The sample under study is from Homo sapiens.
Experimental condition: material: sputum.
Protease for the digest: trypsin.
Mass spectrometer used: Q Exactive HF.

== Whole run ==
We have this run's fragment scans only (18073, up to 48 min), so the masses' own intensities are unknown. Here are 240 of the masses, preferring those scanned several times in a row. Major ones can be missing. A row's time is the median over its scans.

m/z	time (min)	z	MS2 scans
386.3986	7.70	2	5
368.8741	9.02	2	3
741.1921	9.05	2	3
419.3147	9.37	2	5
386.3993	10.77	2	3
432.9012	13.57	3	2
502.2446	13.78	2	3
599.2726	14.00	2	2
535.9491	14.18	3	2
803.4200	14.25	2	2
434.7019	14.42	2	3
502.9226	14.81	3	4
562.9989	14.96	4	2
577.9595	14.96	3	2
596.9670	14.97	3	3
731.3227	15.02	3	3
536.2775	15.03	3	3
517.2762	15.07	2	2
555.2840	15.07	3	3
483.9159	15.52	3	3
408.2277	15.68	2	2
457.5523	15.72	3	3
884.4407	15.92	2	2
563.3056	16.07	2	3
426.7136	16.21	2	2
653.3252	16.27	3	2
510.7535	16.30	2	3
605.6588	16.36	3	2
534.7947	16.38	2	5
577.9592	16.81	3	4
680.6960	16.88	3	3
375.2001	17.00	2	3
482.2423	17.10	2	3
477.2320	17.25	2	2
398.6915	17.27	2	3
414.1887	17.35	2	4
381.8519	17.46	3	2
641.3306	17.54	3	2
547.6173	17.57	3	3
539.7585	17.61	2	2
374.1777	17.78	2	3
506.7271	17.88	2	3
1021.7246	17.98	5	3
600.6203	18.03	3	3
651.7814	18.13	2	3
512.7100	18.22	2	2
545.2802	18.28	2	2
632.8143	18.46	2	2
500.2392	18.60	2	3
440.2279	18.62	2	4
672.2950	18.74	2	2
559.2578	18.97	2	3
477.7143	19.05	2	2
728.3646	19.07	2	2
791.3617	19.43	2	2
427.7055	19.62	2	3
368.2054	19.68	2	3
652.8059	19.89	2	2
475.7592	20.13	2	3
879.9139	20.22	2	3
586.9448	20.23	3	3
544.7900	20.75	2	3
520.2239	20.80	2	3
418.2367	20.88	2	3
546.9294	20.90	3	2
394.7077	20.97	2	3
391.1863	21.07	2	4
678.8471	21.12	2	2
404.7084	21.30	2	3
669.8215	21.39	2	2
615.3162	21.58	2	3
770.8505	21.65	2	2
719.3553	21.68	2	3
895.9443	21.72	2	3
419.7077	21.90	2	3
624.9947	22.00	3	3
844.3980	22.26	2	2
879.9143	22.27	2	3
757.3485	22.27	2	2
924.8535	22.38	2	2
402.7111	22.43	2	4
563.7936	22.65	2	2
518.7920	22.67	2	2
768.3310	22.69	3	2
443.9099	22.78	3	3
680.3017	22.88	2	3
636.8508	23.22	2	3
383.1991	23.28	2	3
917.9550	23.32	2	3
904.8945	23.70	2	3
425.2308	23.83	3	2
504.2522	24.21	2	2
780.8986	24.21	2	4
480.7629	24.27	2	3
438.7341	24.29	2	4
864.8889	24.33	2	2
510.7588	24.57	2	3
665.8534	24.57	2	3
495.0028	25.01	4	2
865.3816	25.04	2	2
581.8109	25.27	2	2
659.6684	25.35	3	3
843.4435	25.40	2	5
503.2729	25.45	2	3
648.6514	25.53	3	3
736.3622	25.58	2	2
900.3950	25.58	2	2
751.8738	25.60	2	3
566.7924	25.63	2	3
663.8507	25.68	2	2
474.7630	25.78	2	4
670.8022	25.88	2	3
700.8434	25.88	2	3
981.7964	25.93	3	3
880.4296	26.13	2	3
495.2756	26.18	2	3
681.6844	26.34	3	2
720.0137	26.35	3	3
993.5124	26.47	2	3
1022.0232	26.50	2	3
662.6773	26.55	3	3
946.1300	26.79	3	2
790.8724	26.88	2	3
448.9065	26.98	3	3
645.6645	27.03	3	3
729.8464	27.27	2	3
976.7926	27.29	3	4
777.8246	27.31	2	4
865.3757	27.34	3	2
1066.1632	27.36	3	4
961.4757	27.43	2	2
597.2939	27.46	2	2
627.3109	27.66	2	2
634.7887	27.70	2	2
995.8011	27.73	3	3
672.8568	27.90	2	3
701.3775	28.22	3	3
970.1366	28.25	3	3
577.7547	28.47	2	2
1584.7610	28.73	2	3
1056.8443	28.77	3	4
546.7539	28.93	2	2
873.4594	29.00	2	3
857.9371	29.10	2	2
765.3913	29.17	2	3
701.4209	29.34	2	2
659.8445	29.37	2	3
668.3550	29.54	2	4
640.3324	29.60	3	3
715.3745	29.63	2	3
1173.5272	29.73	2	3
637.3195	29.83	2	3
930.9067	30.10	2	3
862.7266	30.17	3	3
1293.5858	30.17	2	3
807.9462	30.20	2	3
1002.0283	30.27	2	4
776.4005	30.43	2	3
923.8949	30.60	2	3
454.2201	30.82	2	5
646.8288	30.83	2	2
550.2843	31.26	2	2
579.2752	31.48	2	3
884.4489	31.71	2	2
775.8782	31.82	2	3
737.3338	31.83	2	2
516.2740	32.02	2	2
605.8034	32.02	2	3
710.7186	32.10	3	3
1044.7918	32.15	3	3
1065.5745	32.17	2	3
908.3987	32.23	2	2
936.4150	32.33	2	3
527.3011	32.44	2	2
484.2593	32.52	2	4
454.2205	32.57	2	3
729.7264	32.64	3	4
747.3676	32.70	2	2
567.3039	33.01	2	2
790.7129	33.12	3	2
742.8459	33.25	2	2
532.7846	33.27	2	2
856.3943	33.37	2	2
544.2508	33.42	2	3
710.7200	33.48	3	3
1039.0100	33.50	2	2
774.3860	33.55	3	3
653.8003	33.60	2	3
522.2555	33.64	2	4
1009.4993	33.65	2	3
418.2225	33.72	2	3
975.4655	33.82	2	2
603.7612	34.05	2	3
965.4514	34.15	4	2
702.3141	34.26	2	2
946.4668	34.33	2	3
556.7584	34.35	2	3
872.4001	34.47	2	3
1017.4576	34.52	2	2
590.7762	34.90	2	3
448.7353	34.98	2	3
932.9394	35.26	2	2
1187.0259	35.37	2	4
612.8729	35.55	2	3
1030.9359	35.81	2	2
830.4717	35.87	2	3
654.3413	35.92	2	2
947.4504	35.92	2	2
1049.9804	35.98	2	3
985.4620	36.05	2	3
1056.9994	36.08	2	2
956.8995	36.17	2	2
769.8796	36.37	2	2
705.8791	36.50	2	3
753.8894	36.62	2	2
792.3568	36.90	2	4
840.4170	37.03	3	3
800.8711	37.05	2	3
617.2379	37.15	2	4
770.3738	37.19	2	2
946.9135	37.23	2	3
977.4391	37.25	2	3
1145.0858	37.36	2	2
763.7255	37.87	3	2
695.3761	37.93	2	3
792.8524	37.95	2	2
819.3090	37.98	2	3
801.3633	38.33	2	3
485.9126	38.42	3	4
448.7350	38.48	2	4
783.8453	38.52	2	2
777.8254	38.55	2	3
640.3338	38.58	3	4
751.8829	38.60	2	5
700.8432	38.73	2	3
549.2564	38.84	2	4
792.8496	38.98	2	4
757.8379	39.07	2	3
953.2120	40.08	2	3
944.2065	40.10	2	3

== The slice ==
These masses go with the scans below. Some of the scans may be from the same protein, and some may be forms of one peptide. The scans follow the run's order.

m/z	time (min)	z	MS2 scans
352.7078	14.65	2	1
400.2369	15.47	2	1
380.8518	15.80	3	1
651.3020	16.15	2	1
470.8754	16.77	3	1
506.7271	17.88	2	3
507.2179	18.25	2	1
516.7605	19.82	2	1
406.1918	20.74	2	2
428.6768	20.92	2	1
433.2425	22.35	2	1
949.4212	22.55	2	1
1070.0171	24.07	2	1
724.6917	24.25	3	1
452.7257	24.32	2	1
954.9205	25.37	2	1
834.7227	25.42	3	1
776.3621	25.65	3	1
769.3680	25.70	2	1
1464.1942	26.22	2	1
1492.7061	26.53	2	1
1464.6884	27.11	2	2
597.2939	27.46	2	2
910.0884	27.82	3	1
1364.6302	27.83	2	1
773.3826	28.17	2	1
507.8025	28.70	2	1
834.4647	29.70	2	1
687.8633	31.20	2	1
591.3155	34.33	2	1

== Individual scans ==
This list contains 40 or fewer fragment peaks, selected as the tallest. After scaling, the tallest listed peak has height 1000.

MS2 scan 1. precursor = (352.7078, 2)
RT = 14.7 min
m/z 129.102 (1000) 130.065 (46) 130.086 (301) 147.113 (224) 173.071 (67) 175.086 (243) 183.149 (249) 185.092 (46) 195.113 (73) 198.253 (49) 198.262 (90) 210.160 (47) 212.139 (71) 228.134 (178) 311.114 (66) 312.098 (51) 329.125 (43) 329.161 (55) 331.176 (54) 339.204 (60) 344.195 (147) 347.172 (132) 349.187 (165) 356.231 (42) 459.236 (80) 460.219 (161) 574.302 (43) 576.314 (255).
Best hit: KVAGMAK - 90%
Assigned peaks: 129.102 = y1-H2O, 130.086 = y1-NH3, 576.314 = y6, 147.113 = y1, 228.134 = int. VAG, 349.187 = y3, 460.219 = y5-NH3, 344.195 = precursor-NH3++, 339.204 = b4-NH3, 210.160 = b2-H2O, 356.231 = b4

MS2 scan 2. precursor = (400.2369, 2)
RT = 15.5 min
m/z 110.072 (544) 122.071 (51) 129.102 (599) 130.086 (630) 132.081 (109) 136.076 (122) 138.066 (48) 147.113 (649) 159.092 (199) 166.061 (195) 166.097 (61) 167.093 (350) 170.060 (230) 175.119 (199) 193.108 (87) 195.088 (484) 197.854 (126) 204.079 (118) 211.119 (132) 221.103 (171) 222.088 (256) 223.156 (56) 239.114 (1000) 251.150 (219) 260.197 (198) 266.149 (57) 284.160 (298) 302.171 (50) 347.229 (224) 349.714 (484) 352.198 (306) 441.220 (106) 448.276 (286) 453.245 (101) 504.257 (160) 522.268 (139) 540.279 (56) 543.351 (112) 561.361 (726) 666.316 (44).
Best hit: THLTSLK - 99%
Assigned peaks: 239.114 = b2, 561.361 = y5, 147.113 = y1, 130.086 = y1-NH3, 129.102 = y1-H2O, 110.072 = Imm-H, 349.714 = y6++, 352.198 = b3, 284.160 = int. LTS-H2O, 448.276 = y4, 347.229 = y3, 251.150 = int. HL, 260.197 = y2, 221.103 = b2-H2O, 522.268 = b5-H2O, 211.119 = a2, 543.351 = y5-H2O, 453.245 = b4, 540.279 = b5, 223.156 = int. HL-CO, 302.171 = int. LTS

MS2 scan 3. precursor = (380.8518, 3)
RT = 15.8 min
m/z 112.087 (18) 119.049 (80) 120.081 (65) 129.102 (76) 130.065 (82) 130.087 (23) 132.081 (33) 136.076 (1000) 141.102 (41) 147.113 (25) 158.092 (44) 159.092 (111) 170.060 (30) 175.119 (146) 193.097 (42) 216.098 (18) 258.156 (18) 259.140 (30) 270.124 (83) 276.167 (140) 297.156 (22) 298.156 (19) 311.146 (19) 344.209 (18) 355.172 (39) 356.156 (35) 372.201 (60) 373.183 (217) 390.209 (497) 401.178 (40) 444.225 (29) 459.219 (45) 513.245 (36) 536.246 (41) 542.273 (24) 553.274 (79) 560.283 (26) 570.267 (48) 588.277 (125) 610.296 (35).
Best hit: KWESGYNTR - 99%
Assigned peaks: 136.076 = Imm-Y, 390.209 = y3, 373.183 = y3-NH3, 175.119 = y1, 276.167 = y2, 588.277 = b5, 159.092 = Imm-W, 553.274 = y4, 372.201 = y3-H2O, 570.267 = b5-H2O, 158.092 = b2++, 536.246 = y4-NH3, 513.245 = b4-H2O, 610.296 = y5, 259.140 = y2-NH3, 444.225 = b3, 560.283 = a5, 298.156 = b2-NH3, 216.098 = int. NT, 258.156 = y2-H2O, 112.087 = Imm-R-NH3

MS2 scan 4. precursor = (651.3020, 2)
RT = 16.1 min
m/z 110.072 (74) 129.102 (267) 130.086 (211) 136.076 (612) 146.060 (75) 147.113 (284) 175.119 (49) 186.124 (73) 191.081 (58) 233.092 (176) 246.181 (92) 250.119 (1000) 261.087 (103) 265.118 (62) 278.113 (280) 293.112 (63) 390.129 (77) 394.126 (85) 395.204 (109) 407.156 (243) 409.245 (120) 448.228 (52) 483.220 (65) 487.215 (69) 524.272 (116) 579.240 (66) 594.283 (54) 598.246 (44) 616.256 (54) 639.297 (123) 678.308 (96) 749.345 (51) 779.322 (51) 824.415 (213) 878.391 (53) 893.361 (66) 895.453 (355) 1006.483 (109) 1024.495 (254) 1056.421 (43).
Best hit: NYEAGKDDYVK - 99%
Assigned peaks: 250.119 = a2, 136.076 = Imm-Y, 895.453 = y8, 147.113 = y1, 278.113 = b2, 129.102 = y1-H2O, 1024.495 = y9, 407.156 = b3, 824.415 = y7, 130.086 = y1-NH3, 639.297 = y5, 409.245 = y3, 524.272 = y4, 1006.483 = y9-H2O, 261.087 = b2-NH3, 246.181 = y2, 394.126 = int. DDY, 390.129 = b3-NH3, 186.124 = int. GK, 893.361 = b8, 293.112 = int. YE, 265.118 = int. YE-CO, 594.283 = y10++, 448.228 = y8++, 1056.421 = b9

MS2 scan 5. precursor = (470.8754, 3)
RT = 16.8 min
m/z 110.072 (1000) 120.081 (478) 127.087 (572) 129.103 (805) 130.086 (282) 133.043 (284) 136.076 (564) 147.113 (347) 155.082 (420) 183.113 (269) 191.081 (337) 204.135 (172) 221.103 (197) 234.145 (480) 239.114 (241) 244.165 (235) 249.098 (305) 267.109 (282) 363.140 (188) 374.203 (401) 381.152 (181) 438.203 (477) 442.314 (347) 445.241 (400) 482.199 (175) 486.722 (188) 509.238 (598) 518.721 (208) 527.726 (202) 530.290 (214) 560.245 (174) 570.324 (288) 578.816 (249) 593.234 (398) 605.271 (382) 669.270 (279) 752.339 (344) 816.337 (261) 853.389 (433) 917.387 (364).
Best hit: LNEHTFC[Carbamidomethyl]AGM[Oxidation]SK - 99%
Assigned peaks: 110.072 = Imm-H, 129.103 = y1-H2O, 509.238 = y5, 234.145 = y2, 120.081 = Imm-F, 438.203 = y4, 853.389 = y8-CH4SO, 374.203 = y4-CH4SO, 445.241 = y5-CH4SO, 605.271 = y6-CH4SO, 917.387 = y8, 147.113 = y1, 752.339 = y7-CH4SO, 133.043 = Imm-C(cam), 130.086 = y1-NH3, 669.270 = y6, 816.337 = y7, 518.721 = y9-H2O++, 527.726 = y9++, 363.140 = int. NEH-H2O, 381.152 = int. NEH, 482.199 = int. NEHT

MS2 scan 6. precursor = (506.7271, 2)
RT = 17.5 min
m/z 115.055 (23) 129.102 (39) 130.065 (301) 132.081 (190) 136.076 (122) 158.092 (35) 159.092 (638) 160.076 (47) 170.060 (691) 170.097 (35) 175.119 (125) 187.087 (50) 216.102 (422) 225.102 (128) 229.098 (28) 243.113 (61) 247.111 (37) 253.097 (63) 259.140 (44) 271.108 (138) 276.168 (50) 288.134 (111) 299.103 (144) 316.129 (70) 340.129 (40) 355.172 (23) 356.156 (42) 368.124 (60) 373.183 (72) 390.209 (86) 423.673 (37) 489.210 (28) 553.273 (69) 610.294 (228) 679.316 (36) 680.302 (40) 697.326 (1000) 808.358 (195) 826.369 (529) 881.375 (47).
Compared with scan 3, the neutral mass is about 128.09 Da lighter. Recurring here: scan 3's y1, y2, y3, y4 and y5. Moved by the same mass: that scan's b3 to 316.129 (b2 here).
Best hit: WESGYNTR - 99%
Assigned peaks: 697.326 = y6, 159.092 = Imm-W, 826.369 = y7, 610.294 = y5, 808.358 = y7-H2O, 175.119 = y1, 136.076 = Imm-Y, 288.134 = a2, 390.209 = y3, 373.183 = y3-NH3, 316.129 = b2, 553.273 = y4, 276.168 = y2, 259.140 = y2-NH3, 680.302 = y6-NH3, 679.316 = y6-H2O, 158.092 = y1-NH3

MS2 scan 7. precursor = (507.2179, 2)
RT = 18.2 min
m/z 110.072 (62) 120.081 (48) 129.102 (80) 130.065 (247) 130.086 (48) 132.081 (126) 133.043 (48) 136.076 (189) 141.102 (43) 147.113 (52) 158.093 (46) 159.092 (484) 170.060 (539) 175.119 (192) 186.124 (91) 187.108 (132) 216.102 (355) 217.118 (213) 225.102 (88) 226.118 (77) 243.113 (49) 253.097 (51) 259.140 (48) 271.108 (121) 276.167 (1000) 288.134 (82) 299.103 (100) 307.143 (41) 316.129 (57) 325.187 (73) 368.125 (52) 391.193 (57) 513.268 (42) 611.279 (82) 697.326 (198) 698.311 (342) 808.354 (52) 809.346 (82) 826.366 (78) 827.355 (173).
Against scan 6, the neutral mass is about 0.98 Da heavier. The peaks in common include scan 6's b2, y1 and y2. Shifted by that mass: scan 6's y3 to 391.193, y5 to 611.279, y6 to 698.311, y7 to 827.355.
Best hit: WESGYN[Deamidated]TR - 99%
Assigned peaks: 276.167 = y2, 159.092 = Imm-W, 698.311 = y6, 175.119 = y1, 136.076 = Imm-Y, 827.355 = y7, 809.346 = y7-H2O, 611.279 = y5, 288.134 = a2, 316.129 = b2, 391.193 = y3, 259.140 = y2-NH3, 158.093 = y1-NH3

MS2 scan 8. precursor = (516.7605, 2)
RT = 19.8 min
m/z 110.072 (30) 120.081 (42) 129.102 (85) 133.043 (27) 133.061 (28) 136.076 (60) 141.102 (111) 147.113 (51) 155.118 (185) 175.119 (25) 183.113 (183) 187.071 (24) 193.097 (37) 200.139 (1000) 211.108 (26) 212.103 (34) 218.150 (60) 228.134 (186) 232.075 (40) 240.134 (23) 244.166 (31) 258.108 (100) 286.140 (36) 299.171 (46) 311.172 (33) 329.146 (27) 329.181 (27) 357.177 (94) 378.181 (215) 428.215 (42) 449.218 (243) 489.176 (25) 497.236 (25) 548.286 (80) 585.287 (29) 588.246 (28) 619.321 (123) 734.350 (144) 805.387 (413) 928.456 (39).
Best hit: NIADAVAC[Carbamidomethyl]AK - 99%
Assigned peaks: 200.139 = a2, 805.387 = y8, 449.218 = y4, 378.181 = y3, 228.134 = b2, 734.350 = y7, 619.321 = y6, 258.108 = int. ADA, 357.177 = int. ADAV, 129.102 = y1-H2O, 548.286 = y5, 218.150 = y2, 147.113 = y1, 299.171 = b3, 232.075 = int. AC[Carbamidomethyl], 286.140 = int. DAV, 133.043 = Imm-C(cam), 211.108 = b2-NH3, 187.071 = int. AD

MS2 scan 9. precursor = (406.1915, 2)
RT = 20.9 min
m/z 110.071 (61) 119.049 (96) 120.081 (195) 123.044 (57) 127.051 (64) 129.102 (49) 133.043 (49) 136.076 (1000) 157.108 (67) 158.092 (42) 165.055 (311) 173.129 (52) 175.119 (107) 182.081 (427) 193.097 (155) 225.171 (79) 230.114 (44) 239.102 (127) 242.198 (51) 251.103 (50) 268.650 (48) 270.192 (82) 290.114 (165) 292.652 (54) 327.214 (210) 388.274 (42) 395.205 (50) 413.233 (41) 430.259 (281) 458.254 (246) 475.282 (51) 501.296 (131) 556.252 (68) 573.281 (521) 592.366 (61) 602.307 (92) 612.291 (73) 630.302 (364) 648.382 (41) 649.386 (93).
Best hit: RLGMDGY - 95%
Assigned peaks: 136.076 = Imm-Y, 573.281 = b5, 182.081 = y1, 630.302 = b6, 430.259 = a4, 458.254 = b4, 327.214 = b3, 239.102 = y2, 602.307 = a6, 270.192 = b2, 612.291 = b6-H2O, 556.252 = b5-NH3, 242.198 = a2

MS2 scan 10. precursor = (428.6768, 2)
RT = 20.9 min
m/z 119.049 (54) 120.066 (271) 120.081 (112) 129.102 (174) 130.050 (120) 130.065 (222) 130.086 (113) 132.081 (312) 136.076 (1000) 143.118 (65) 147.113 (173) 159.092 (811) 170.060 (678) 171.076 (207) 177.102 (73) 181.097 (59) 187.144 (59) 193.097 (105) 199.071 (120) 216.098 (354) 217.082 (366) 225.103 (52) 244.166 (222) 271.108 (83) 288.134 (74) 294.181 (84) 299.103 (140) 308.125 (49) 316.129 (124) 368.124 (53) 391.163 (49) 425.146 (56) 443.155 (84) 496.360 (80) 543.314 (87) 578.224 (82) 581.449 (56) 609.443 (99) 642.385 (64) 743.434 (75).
Best hit: no peptide assigned

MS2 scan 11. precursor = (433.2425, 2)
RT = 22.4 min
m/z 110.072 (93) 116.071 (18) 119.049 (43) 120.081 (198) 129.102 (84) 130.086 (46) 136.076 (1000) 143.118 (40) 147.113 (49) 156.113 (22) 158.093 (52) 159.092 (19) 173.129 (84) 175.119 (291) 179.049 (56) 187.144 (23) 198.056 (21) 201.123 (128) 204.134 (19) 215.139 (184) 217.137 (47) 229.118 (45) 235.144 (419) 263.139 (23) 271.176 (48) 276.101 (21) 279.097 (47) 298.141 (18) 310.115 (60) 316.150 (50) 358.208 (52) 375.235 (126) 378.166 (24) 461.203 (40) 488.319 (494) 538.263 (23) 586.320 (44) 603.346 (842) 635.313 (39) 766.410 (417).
Best hit: VYDLSIR - 99%
Assigned peaks: 136.076 = Imm-Y, 603.346 = y5, 488.319 = y4, 235.144 = a2, 766.410 = y6, 175.119 = y1, 201.123 = int. LS, 375.235 = y3, 173.129 = int. LS-CO, 358.208 = y3-NH3, 158.093 = y1-NH3, 316.150 = int. DLS, 271.176 = y2-NH3, 279.097 = int. YD, 229.118 = int. DL, 586.320 = y5-NH3, 378.166 = b3, 263.139 = b2, 298.141 = int. DLS-H2O

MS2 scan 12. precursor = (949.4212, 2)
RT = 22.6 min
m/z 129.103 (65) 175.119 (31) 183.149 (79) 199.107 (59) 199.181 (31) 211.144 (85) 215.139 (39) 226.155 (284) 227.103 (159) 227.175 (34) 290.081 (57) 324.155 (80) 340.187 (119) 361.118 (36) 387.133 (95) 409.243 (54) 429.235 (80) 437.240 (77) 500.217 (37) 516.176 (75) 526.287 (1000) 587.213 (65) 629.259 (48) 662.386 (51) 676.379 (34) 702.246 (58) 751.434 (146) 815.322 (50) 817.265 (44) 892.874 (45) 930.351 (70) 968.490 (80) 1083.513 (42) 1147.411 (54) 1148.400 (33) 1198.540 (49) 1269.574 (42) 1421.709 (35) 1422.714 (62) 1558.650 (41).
Best hit: LPEC[Carbamidomethyl]EADDGC[Carbamidomethyl]PKPPEIA - 99%
Assigned peaks: 526.287 = y5, 226.155 = int. PK, 227.103 = int. PE, 751.434 = y7, 340.187 = b3, 387.133 = int. PEC[Carbamidomethyl], 211.144 = b2, 968.490 = y9, 429.235 = y4, 324.155 = int. PPE, 183.149 = a2, 437.240 = int. PPEI, 516.176 = int. PEC[Carbamidomethyl]E, 930.351 = b8, 587.213 = int. PEC[Carbamidomethyl]EA, 199.107 = int. PE-CO, 290.081 = int. EC[Carbamidomethyl], 1147.411 = b10, 662.386 = int. PKPPEI, 815.322 = b7, 1198.540 = y11, 629.259 = b5, 892.874 = y16++, 1083.513 = y10, 1269.574 = y12, 1558.650 = y14, 500.217 = b4, 361.118 = int. C[Carbamidomethyl]EA

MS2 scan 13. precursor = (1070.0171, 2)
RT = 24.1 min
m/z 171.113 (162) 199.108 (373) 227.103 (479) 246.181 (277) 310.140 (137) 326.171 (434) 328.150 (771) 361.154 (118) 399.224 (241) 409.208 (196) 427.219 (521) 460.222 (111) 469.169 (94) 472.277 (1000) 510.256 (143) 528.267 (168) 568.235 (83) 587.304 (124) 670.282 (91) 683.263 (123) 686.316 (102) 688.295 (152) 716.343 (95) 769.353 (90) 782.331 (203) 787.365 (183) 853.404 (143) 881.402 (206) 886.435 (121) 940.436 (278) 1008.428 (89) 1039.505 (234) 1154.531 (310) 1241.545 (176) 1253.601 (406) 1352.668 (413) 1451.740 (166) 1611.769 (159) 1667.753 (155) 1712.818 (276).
Best hit: TPEVTC[Carbamidomethyl]VVVDVSHEDPEVK - 99%
Assigned peaks: 472.277 = y4, 328.150 = b3, 427.219 = b4, 227.103 = int. PE, 326.171 = int. PEV, 1352.668 = y12, 1253.601 = y11, 199.108 = b2, 1154.531 = y10, 940.436 = y8, 246.181 = y2, 1712.818 = y15, 399.224 = a4, 1039.505 = y9, 409.208 = b4-H2O, 787.365 = b7, 528.267 = b5, 1451.740 = y13, 171.113 = a2, 1611.769 = y14, 1667.753 = b15, 688.295 = b6, 510.256 = b5-H2O, 853.404 = y7, 310.140 = b3-H2O, 587.304 = y5, 886.435 = b8, 361.154 = int. VTC[Carbamidomethyl], 460.222 = int. VTC[Carbamidomethyl]V, 686.316 = int. PEVTC[Carbamidomethyl]V, 716.343 = y6, 469.169 = int. SHED, 670.282 = b6-H2O, 769.353 = b7-H2O

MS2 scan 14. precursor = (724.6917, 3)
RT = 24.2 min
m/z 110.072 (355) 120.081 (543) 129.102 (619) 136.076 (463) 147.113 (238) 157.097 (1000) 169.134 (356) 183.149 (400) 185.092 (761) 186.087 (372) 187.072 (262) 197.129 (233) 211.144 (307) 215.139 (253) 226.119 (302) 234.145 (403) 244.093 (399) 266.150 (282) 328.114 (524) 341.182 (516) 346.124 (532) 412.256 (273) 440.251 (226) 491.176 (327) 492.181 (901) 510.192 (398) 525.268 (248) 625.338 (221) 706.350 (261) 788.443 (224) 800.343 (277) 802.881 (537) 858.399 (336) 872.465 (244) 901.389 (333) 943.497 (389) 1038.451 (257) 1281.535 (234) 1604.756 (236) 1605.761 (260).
Best hit: SPVGVQPILNEHTFC[Carbamidomethyl]AGMSK - 99%
Assigned peaks: 157.097 = a2, 185.092 = b2, 129.102 = y1-H2O, 120.081 = Imm-F, 802.881 = y14++, 341.182 = b4, 234.145 = y2, 183.149 = int. PI-CO, 244.093 = int. NE, 169.134 = int. PV-CO, 110.072 = Imm-H, 858.399 = y15-NH3++, 901.389 = y8, 211.144 = int. PI, 226.119 = int. QP, 266.150 = b3-H2O, 800.343 = y7, 412.256 = a5, 1605.761 = y14 isotope, 1038.451 = y9, 147.113 = y1, 1604.756 = y14, 1281.535 = y11, 197.129 = int. PV, 440.251 = b5

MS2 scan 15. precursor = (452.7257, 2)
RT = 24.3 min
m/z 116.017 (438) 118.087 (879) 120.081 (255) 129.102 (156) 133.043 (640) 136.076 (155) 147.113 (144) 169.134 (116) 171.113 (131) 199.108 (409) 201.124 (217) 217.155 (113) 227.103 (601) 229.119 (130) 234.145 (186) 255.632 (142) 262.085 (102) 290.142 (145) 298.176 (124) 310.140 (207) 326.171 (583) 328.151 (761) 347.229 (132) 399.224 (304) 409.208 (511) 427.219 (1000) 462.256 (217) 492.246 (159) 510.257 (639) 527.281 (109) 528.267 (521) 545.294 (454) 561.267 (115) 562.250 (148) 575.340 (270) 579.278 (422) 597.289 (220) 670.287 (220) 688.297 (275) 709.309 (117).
Compared with scan 13, the neutral mass is about 1234.58 Da lighter. The peaks in common include that scan's b2, b3, b4, b5 and b6. Moved by the same mass: that scan's y12 to 118.087 (y1 here), y13 to 217.155 (y2 here).
Best hit: TPEVTC[Carbamidomethyl]VV - 99%
Assigned peaks: 427.219 = b4, 118.087 = y1, 328.151 = b3, 133.043 = Imm-C(cam), 510.257 = b5-H2O, 227.103 = int. PE, 326.171 = int. PEV, 528.267 = b5, 409.208 = b4-H2O, 199.108 = b2, 399.224 = a4, 688.297 = b6, 670.287 = b6-H2O, 201.124 = int. VT, 310.140 = b3-H2O, 171.113 = a2, 229.119 = int. EV, 217.155 = y2, 262.085 = int. TC[Carbamidomethyl]

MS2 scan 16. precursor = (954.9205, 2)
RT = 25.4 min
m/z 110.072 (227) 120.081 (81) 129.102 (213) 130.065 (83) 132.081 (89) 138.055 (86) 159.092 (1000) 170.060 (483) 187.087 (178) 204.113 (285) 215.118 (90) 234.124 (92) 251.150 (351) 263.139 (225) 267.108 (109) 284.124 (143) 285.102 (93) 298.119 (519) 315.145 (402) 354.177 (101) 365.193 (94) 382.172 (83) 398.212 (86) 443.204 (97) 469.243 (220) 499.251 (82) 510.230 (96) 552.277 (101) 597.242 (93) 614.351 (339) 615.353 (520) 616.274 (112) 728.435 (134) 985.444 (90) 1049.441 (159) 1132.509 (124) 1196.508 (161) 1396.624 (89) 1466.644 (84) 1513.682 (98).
Best hit: WQQGNVFSC[Carbamidomethyl]SVM[Oxidation]HEAL - 90%
Assigned peaks: 159.092 = Imm-W, 298.119 = b2-NH3, 315.145 = b2, 110.072 = Imm-H, 469.243 = y4, 1196.508 = y10, 1049.441 = y9, 1132.509 = y10-CH4SO, 616.274 = y5, 267.108 = int. HE, 552.277 = y5-CH4SO, 443.204 = b3, 285.102 = int. M[Oxidation]H, 597.242 = b5-NH3, 985.444 = y9-CH4SO, 1466.644 = y13, 120.081 = Imm-F

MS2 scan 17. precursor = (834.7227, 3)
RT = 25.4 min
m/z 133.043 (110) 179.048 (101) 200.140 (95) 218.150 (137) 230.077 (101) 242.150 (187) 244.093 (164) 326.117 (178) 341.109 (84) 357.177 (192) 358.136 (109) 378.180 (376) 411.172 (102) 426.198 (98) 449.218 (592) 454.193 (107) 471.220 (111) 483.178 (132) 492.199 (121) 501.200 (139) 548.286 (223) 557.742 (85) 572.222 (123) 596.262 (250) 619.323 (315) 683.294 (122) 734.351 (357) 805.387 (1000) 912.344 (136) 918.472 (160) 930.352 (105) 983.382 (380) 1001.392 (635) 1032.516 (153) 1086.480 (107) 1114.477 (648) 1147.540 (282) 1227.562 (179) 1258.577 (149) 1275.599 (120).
Compared with scan 8, this peptide measures about 1469.64 Da heavier. The peaks in common include that scan's y2, y3, y4, y5, y6, y7 and y8.
Best hit: NAC[Carbamidomethyl]HLSC[Carbamidomethyl]SALLQDNIADAVAC[Carbamidomethyl]AK - 99%
Assigned peaks: 805.387 = y8, 1114.477 = b10, 1001.392 = b9, 449.218 = y4, 983.382 = b9-H2O, 378.180 = y3, 734.351 = y7, 619.323 = y6, 1147.540 = y11, 596.262 = b5, 548.286 = y5, 357.177 = int. LQD, 242.150 = int. LQ, 1227.562 = b11, 244.093 = int. QD, 918.472 = y9, 1032.516 = y10, 1258.577 = y12-NH3, 501.200 = b9++, 218.150 = y2, 912.344 = b8-H2O, 483.178 = b4, 683.294 = b6, 492.199 = b9-H2O++, 1275.599 = y12, 471.220 = int. LQDN, 133.043 = Imm-C(cam), 358.136 = int. QDN, 1086.480 = a10, 930.352 = b8, 230.077 = int. DN, 200.140 = y2-H2O, 557.742 = b10++

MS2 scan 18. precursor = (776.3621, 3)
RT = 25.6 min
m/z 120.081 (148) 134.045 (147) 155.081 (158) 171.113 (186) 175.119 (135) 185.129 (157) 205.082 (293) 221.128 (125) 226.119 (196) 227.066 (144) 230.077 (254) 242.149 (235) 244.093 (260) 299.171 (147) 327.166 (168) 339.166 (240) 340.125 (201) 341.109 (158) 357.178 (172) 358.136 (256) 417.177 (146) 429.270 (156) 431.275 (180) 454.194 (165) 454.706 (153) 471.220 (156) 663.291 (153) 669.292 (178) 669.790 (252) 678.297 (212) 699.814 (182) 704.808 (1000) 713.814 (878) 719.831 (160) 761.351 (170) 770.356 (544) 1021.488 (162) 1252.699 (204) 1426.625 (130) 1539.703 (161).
Best hit: TPGAVNAC[Carbamidomethyl]HLSC[Carbamidomethyl]SALLQDNIAD - 90%
Assigned peaks: 704.808 = b14-H2O++, 713.814 = b14++, 770.356 = b15++, 205.082 = y2, 244.093 = int. QD, 358.136 = int. QDN, 230.077 = int. DN, 669.790 = b13-H2O++ isotope, 242.149 = int. LQ, 678.297 = b13++, 226.119 = int. PGA, 171.113 = a2, 669.292 = b13-H2O++, 357.178 = int. LQD, 761.351 = b15-H2O++, 327.166 = b4, 1021.488 = b10, 1539.703 = b15, 155.081 = int. PG, 185.129 = int. AL, 471.220 = int. LQDN, 454.706 = b9++, 299.171 = a4, 134.045 = y1, 1426.625 = b14

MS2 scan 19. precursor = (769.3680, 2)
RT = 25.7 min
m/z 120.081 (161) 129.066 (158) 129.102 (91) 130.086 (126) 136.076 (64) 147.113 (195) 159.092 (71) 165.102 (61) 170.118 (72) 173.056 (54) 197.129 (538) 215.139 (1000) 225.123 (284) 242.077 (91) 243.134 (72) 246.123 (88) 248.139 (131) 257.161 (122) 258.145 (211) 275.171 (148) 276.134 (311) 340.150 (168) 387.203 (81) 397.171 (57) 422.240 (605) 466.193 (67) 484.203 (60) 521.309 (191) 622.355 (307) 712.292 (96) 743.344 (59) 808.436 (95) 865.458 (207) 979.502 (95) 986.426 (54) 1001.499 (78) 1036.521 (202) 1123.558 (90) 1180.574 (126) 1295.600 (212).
Best hit: EIDGSGNGWTVFQK - 99%
Assigned peaks: 215.139 = a2, 422.240 = y3, 276.134 = int. FQ, 622.355 = y5, 225.123 = b2-H2O, 1295.600 = y12, 258.145 = y2-NH3, 865.458 = y7, 1036.521 = y9, 147.113 = y1, 521.309 = y4, 340.150 = b3-H2O, 120.081 = Imm-F, 275.171 = y2, 248.139 = int. FQ-CO, 1180.574 = y11, 130.086 = y1-NH3, 257.161 = y2-H2O, 712.292 = b8-H2O, 979.502 = y8, 808.436 = y6, 129.102 = y1-H2O, 1123.558 = y10, 387.203 = int. WTV, 243.134 = b2, 159.092 = Imm-W, 484.203 = b5-H2O, 397.171 = b4-H2O, 173.056 = int. DG

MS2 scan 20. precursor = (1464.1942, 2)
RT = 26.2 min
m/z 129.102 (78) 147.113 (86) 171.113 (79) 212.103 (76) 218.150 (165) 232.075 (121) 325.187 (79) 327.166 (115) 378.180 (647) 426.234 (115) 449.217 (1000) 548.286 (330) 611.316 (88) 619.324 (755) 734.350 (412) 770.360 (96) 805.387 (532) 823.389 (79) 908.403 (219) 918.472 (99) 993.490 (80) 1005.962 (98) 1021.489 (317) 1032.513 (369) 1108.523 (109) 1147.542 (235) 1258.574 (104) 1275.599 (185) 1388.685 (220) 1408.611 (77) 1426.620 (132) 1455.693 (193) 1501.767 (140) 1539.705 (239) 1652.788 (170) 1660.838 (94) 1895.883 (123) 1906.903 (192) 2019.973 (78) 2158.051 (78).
Relative to scan 17, the neutral mass is about 425.23 Da heavier. The peaks in common include scan 17's y5, y6, y7, y8, y9, y10, y11 and y12. Moved by the same mass: that scan's b4 to 908.403 (b9 here), b5 to 1021.489 (b10 here), b6 to 1108.523 (b11 here), b9 to 1426.620 (b14 here), b10 to 1539.705 (b15 here).
Best hit: TPGAVNAC[Carbamidomethyl]HLSC[Carbamidomethyl]SALLQDNIADAVAC[Carbamidomethyl]AK - 99%
Assigned peaks: 449.217 = y4, 619.324 = y6, 378.180 = y3, 805.387 = y8, 734.350 = y7, 1032.513 = y10, 548.286 = y5, 1021.489 = b10, 1539.705 = b15, 1147.542 = y11, 1388.685 = y13, 908.403 = b9, 1455.693 = precursor-NH3++, 1906.903 = y18, 1275.599 = y12, 1652.788 = b16, 218.150 = y2, 1501.767 = y14, 1426.620 = b14, 1895.883 = b18, 232.075 = int. AC[Carbamidomethyl], 327.166 = b4, 426.234 = b5, 1108.523 = b11, 1258.574 = y12-NH3, 918.472 = y9, 770.360 = b15++, 611.316 = b7, 147.113 = y1, 993.490 = a10, 171.113 = a2, 325.187 = int. PGAV, 129.102 = y1-H2O, 2019.973 = y19, 1408.611 = b14-H2O

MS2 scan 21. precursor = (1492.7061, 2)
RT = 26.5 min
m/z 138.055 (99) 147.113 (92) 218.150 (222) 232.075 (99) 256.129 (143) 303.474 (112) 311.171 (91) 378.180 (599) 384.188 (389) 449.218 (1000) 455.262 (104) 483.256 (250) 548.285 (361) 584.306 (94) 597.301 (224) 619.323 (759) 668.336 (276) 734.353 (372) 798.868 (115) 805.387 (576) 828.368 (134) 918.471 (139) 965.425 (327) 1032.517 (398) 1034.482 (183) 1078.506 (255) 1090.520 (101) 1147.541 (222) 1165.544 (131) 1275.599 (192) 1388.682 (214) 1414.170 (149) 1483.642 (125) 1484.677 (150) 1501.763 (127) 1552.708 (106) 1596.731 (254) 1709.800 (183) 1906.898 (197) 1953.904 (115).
Compared with scan 20, the neutral mass is about 57.02 Da heavier. Recurring here: that scan's y8, y9, y10, y11, y12, y13, y14 and y18. Shifted by that mass: scan 20's b4 to 384.188, b5 to 483.256, b7 to 668.336, b9 to 965.425, b10 to 1078.506.
Best hit: [Carbamidomethyl]-TPGAVNAC[Carbamidomethyl]HLSC[Carbamidomethyl]SALLQDNIADAVAC[Carbamidomethyl]AK - 65%; something else - 35%
Assigned peaks: 449.218 = y4, 619.323 = y6, 378.180 = y3, 805.387 = y8, 1032.517 = y10, 384.188 = b4, 734.353 = y7, 548.285 = y5, 965.425 = b9, 668.336 = b7, 1078.506 = b10, 1596.731 = b15, 483.256 = b5, 597.301 = b6, 1147.541 = y11, 218.150 = y2, 1388.682 = y13, 1906.898 = y18, 1275.599 = y12, 1709.800 = b16, 256.129 = b2, 918.471 = y9, 828.368 = b8, 1165.544 = b11, 1501.763 = y14, 1483.642 = b14, 798.868 = b15++, 455.262 = a5, 1090.520 = b20++, 232.075 = int. AC[Carbamidomethyl], 147.113 = y1

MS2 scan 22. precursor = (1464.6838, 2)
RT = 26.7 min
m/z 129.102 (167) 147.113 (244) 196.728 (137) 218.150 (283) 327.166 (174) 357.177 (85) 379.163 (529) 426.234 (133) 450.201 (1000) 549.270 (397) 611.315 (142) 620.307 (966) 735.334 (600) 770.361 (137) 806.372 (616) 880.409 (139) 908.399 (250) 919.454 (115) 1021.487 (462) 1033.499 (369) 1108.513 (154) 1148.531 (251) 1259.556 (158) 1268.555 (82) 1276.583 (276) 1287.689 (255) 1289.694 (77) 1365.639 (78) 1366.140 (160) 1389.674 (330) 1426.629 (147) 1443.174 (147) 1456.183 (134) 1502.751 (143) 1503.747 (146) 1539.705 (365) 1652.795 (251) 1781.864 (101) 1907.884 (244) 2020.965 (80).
Best hit: no confident match

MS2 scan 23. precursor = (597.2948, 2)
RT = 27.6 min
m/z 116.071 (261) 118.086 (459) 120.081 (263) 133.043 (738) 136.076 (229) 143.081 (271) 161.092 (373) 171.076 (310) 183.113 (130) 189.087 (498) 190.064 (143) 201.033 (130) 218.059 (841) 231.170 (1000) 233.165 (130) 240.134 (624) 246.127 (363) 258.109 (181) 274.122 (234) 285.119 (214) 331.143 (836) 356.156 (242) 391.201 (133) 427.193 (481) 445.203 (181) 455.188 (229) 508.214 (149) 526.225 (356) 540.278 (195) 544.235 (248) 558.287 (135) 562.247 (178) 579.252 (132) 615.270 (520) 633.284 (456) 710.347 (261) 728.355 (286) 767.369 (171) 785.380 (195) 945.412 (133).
Best hit: STSGGTAALGC[Carbamidomethyl]LV - 99%
Assigned peaks: 231.170 = y2, 331.143 = int. LGC[Carbamidomethyl], 133.043 = Imm-C(cam), 615.270 = b8-H2O, 189.087 = b2, 118.086 = y1, 633.284 = b8, 161.092 = a2, 171.076 = b2-H2O, 728.355 = b9-H2O, 544.235 = b7-H2O, 785.380 = b10-H2O, 258.109 = b3-H2O, 562.247 = b7, 945.412 = b11-H2O, 391.201 = y3

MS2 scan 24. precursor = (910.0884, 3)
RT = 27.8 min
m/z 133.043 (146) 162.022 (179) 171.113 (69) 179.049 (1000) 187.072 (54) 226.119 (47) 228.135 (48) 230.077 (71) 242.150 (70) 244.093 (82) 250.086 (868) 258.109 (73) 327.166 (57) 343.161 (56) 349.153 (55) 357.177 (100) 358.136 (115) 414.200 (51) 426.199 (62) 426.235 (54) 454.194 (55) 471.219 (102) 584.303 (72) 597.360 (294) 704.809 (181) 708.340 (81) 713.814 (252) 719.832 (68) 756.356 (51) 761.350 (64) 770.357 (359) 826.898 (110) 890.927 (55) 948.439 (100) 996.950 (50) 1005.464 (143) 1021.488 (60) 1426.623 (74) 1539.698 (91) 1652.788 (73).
Against scan 20, the neutral mass is about 199.13 Da lighter. The peaks in common include scan 20's b4, b5, b10, b14, b15, b15++ and b16. Shifted by that mass: scan 20's y3 to 179.049 (y1 here), y4 to 250.086 (y2 here), y5 to 349.153 (y3 here).
Best hit: TPGAVNAC[Carbamidomethyl]HLSC[Carbamidomethyl]SALLQDNIADAVAC[Carbamidomethyl] - 90%
Assigned peaks: 179.049 = y1, 250.086 = y2, 770.357 = b15++, 713.814 = b14++, 704.809 = b14-H2O++, 133.043 = Imm-C(cam), 1005.464 = b19++, 358.136 = int. QDN, 826.898 = b16++, 471.219 = int. LQDN, 357.177 = int. LQD, 948.439 = b18++, 1539.698 = b15, 244.093 = int. QD, 1426.623 = b14, 1652.788 = b16, 258.109 = int. ADA, 230.077 = int. DN, 242.150 = int. LQ, 171.113 = a2, 761.350 = b15-H2O++, 1021.488 = b10, 327.166 = b4, 343.161 = int. DNI, 349.153 = y3, 890.927 = b17++, 187.072 = int. AD, 426.235 = b5, 414.200 = int. DNIA, 996.950 = b19-NH3++, 228.135 = a3, 226.119 = int. PGA

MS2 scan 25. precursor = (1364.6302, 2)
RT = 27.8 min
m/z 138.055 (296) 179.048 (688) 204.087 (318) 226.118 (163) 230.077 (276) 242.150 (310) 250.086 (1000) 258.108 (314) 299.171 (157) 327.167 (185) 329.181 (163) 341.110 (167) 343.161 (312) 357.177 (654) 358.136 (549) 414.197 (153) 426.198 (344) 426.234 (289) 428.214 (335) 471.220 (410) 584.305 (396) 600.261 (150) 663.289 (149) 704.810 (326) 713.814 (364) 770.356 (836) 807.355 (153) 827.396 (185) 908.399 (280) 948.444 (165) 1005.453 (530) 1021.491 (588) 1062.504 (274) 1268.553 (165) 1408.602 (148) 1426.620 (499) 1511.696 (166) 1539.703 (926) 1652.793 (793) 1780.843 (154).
The same neutral mass as scan 24, at another charge and at about the same time. Shared peaks include that scan's b14++, b15, b15++, b16, b18++, b19++, y1 and y2.
Best hit: TPGAVNAC[Carbamidomethyl]HLSC[Carbamidomethyl]SALLQDNIADAVAC[Carbamidomethyl] - 99%
Assigned peaks: 250.086 = y2, 1539.703 = b15, 770.356 = b15++, 1652.793 = b16, 179.048 = y1, 357.177 = int. LQD, 1021.491 = b10, 358.136 = int. QDN, 1005.453 = b19++, 1426.620 = b14, 471.220 = int. LQDN, 713.814 = b14++, 704.810 = b14-H2O++, 258.108 = int. ADA, 343.161 = int. DNI, 242.150 = int. LQ, 426.234 = b5, 908.399 = b9, 230.077 = int. DN, 327.167 = b4, 1268.553 = b12, 948.444 = b18++, 226.118 = int. PGA, 299.171 = a4, 1780.843 = b17, 414.197 = int. DNIA, 1408.602 = b14-H2O

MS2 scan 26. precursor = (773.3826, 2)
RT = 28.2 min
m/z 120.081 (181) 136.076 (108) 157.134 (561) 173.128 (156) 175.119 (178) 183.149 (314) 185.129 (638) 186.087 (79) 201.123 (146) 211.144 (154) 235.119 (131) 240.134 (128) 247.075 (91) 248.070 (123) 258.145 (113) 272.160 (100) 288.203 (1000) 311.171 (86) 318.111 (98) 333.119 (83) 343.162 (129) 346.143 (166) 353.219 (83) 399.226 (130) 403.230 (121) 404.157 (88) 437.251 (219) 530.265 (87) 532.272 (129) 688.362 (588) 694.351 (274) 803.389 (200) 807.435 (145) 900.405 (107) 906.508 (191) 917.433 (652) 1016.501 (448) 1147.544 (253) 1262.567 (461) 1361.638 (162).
Best hit: ALVDMVNDGVEDLR - 99%
Assigned peaks: 288.203 = y2, 917.433 = y8, 185.129 = b2, 688.362 = y6, 157.134 = a2, 1262.567 = y11, 1016.501 = y9, 1147.544 = y10, 803.389 = y7, 175.119 = y1, 346.143 = int. VDM, 1361.638 = y12, 399.226 = b4, 532.272 = y4, 403.230 = y3, 900.405 = y8-NH3, 247.075 = int. DM, 530.265 = b5

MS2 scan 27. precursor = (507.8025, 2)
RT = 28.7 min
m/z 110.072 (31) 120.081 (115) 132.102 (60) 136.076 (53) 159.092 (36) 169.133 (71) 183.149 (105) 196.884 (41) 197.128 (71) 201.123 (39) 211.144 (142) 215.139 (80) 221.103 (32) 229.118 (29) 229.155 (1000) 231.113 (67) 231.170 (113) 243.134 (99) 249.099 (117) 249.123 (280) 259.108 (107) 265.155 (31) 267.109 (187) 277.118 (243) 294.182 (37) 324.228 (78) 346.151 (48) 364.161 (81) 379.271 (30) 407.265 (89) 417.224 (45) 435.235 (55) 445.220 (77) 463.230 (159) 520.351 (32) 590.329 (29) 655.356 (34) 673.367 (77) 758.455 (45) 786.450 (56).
Best hit: EHPVPLLPI - 99%
Assigned peaks: 229.155 = y2, 267.109 = b2, 463.230 = b4, 211.144 = y2-H2O, 249.099 = b2-H2O, 407.265 = int. PVPL, 364.161 = b3, 324.228 = y3-H2O, 445.220 = b4-H2O, 673.367 = b6, 169.133 = int. PV-CO, 197.128 = int. PV, 132.102 = y1, 786.450 = b7, 435.235 = a4, 346.151 = b3-H2O, 758.455 = a7, 294.182 = int. PVP, 655.356 = b6-H2O, 520.351 = int. PVPLL, 110.072 = Imm-H

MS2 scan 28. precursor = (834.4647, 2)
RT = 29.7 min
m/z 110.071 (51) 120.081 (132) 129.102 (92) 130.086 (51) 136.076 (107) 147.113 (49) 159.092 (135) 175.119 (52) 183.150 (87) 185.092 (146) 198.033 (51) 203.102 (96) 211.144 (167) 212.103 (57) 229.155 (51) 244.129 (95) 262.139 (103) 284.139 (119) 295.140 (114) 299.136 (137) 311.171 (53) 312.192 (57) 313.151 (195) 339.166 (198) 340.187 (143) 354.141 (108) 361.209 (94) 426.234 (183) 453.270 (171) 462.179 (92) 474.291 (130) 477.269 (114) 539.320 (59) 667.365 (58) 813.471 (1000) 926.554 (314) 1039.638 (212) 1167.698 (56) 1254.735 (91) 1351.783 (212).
Best hit: TTNPSQLLPLELVDK - 99%
Assigned peaks: 813.471 = y7, 926.554 = y8, 1351.783 = y12, 1039.638 = y9, 313.151 = int. TNP, 426.234 = int. PSQL, 453.270 = int. LPLE, 211.144 = int. LP, 185.092 = b2-H2O, 340.187 = int. PLE, 299.136 = b3-H2O, 474.291 = y4, 295.140 = int. TNP-H2O, 262.139 = y2, 203.102 = b2, 244.129 = y2-H2O, 361.209 = y3, 129.102 = y1-H2O, 1254.735 = y11, 183.150 = int. LP-CO, 539.320 = int. PSQLL, 667.365 = int. PLELVD, 212.103 = int. NP, 1167.698 = y10, 130.086 = y1-NH3, 147.113 = y1

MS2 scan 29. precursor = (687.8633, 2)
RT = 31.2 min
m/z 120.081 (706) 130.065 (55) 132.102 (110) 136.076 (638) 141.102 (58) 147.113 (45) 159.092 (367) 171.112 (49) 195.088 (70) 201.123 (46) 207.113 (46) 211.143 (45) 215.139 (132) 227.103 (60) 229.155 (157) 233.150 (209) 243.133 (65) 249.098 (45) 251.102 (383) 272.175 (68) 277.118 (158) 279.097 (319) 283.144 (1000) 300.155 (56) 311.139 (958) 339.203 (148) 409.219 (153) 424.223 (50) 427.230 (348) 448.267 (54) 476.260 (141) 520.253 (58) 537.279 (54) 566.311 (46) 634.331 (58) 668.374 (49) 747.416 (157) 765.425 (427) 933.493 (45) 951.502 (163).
Best hit: YFLWPLQHGTL - 99%
Assigned peaks: 283.144 = a2, 311.139 = b2, 120.081 = Imm-F, 136.076 = Imm-Y, 765.425 = y7, 159.092 = Imm-W, 427.230 = y4, 233.150 = y2, 951.502 = y8, 747.416 = y7-H2O, 409.219 = y4-H2O, 339.203 = int. PLQ, 476.260 = y8++, 215.139 = y2-H2O, 132.102 = y1, 195.088 = int. HG, 634.331 = int. PLQHGT, 537.279 = y5-H2O, 424.223 = b3, 668.374 = y6, 211.143 = int. PL, 933.493 = y8-H2O

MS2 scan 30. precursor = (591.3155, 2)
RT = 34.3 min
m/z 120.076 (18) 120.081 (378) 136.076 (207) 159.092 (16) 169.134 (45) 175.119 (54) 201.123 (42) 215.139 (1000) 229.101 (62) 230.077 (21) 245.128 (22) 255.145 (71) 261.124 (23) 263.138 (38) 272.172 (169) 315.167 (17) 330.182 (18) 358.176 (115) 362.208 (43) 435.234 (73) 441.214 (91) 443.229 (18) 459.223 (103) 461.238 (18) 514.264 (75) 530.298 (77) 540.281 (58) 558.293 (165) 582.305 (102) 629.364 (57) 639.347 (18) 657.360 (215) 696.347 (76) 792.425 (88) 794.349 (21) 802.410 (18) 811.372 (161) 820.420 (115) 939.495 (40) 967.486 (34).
Best hit: PPYTVVYFPV - 99%
Assigned peaks: 215.139 = y2, 120.081 = Imm-F, 657.360 = b6, 136.076 = Imm-Y, 558.293 = b5, 358.176 = b3, 820.420 = b7, 459.223 = b4, 582.305 = precursor-H2O++, 441.214 = b4-H2O, 792.425 = a7, 530.298 = a5, 540.281 = b5-H2O, 629.364 = a6, 362.208 = y3, 201.123 = int. TV, 939.495 = a8, 263.138 = int. VY, 967.486 = b8, 261.124 = int. PY, 245.128 = int. FP, 802.410 = b7-H2O, 639.347 = b6-H2O, 330.182 = a3, 461.238 = int. PYTV

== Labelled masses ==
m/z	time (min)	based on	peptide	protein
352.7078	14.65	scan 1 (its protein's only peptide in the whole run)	KVAGMAK	FABP4 (rests on one peptide)
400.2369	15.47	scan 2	THLTSLK	TSN
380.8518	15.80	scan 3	KWESGYNTR	LYZ
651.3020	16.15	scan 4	NYEAGKDDYVK	GSTP1
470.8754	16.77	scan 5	LNEHTFC[Carbamidomethyl]AGM[Oxidation]SK	HP
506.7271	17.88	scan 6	WESGYNTR	LYZ
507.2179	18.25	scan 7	WESGYN[Deamidated]TR	LYZ
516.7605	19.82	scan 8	NIADAVAC[Carbamidomethyl]AK	LYZ
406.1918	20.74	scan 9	RLGMDGY	LYZ
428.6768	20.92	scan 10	no label	-
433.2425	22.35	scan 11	VYDLSIR	TSN (or a close relative)
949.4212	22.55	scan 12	LPEC[Carbamidomethyl]EADDGC[Carbamidomethyl]PKPPEIA	HP
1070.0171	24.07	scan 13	TPEVTC[Carbamidomethyl]VVVDVSHEDPEVK	Immunoglobulin gamma-1 heavy chain (P0DOX5) (or a close relative)
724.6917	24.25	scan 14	SPVGVQPILNEHTFC[Carbamidomethyl]AGMSK	HP
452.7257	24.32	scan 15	TPEVTC[Carbamidomethyl]VV	Immunoglobulin gamma-1 heavy chain (P0DOX5) (or a close relative)
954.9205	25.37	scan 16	WQQGNVFSC[Carbamidomethyl]SVM[Oxidation]HEAL	Immunoglobulin gamma-1 heavy chain (P0DOX5) (or a close relative)
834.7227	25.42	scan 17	NAC[Carbamidomethyl]HLSC[Carbamidomethyl]SALLQDNIADAVAC[Carbamidomethyl]AK	LYZ
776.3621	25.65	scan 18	TPGAVNAC[Carbamidomethyl]HLSC[Carbamidomethyl]SALLQDNIAD	LYZ
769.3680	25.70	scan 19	EIDGSGNGWTVFQK	FGG
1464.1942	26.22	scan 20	TPGAVNAC[Carbamidomethyl]HLSC[Carbamidomethyl]SALLQDNIADAVAC[Carbamidomethyl]AK	LYZ
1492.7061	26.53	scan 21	[Carbamidomethyl]-TPGAVNAC[Carbamidomethyl]HLSC[Carbamidomethyl]SALLQDNIADAVAC[Carbamidomethyl]AK (uncertain)	LYZ, if the peptide is right
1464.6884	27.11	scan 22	no label	-
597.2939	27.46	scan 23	STSGGTAALGC[Carbamidomethyl]LV	Immunoglobulin gamma-1 heavy chain (P0DOX5) (or a close relative)
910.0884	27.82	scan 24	TPGAVNAC[Carbamidomethyl]HLSC[Carbamidomethyl]SALLQDNIADAVAC[Carbamidomethyl]	LYZ
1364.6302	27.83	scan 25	TPGAVNAC[Carbamidomethyl]HLSC[Carbamidomethyl]SALLQDNIADAVAC[Carbamidomethyl]	LYZ
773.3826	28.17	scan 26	ALVDMVNDGVEDLR	GSTP1
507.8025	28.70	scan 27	EHPVPLLPI	HCLS1
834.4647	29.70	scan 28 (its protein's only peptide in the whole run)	TTNPSQLLPLELVDK	LSM5 (rests on one peptide)
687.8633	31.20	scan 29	YFLWPLQHGTL	NQO2
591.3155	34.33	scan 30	PPYTVVYFPV	GSTP1

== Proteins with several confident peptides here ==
- Scans 2 and 11: 2 peptides of Translin (TSN, Q15631). These scans cover residues 70-76 and 209-215 of its 228 residues. 1 of the peptides could also come from a close relative.
- Scans 3, 6, 7, 8, 9, 17, 18, 20, 24 and 25: 8 peptides of Lysozyme C (LYZ, P61626). These scans cover residues 32-38, 51-59 and 88-115 of its 148 residues. Scan 21 may belong here too.
- Scans 4, 26 and 30: 3 peptides of Glutathione S-transferase P (GSTP1, P09211). These scans cover residues 2-11, 88-101 and 111-121 of its 210 residues.
- Scans 5, 12 and 14: 3 peptides of Haptoglobin (HP, P00738). These scans cover residues 83-99 and 326-345 of its 406 residues.
- Scans 13, 15, 16 and 23: 4 peptides of Immunoglobulin gamma-1 heavy chain (P0DOX5). These scans cover residues 136-148, 258-276 and 419-434 of its 449 residues. Each could also come from a close relative.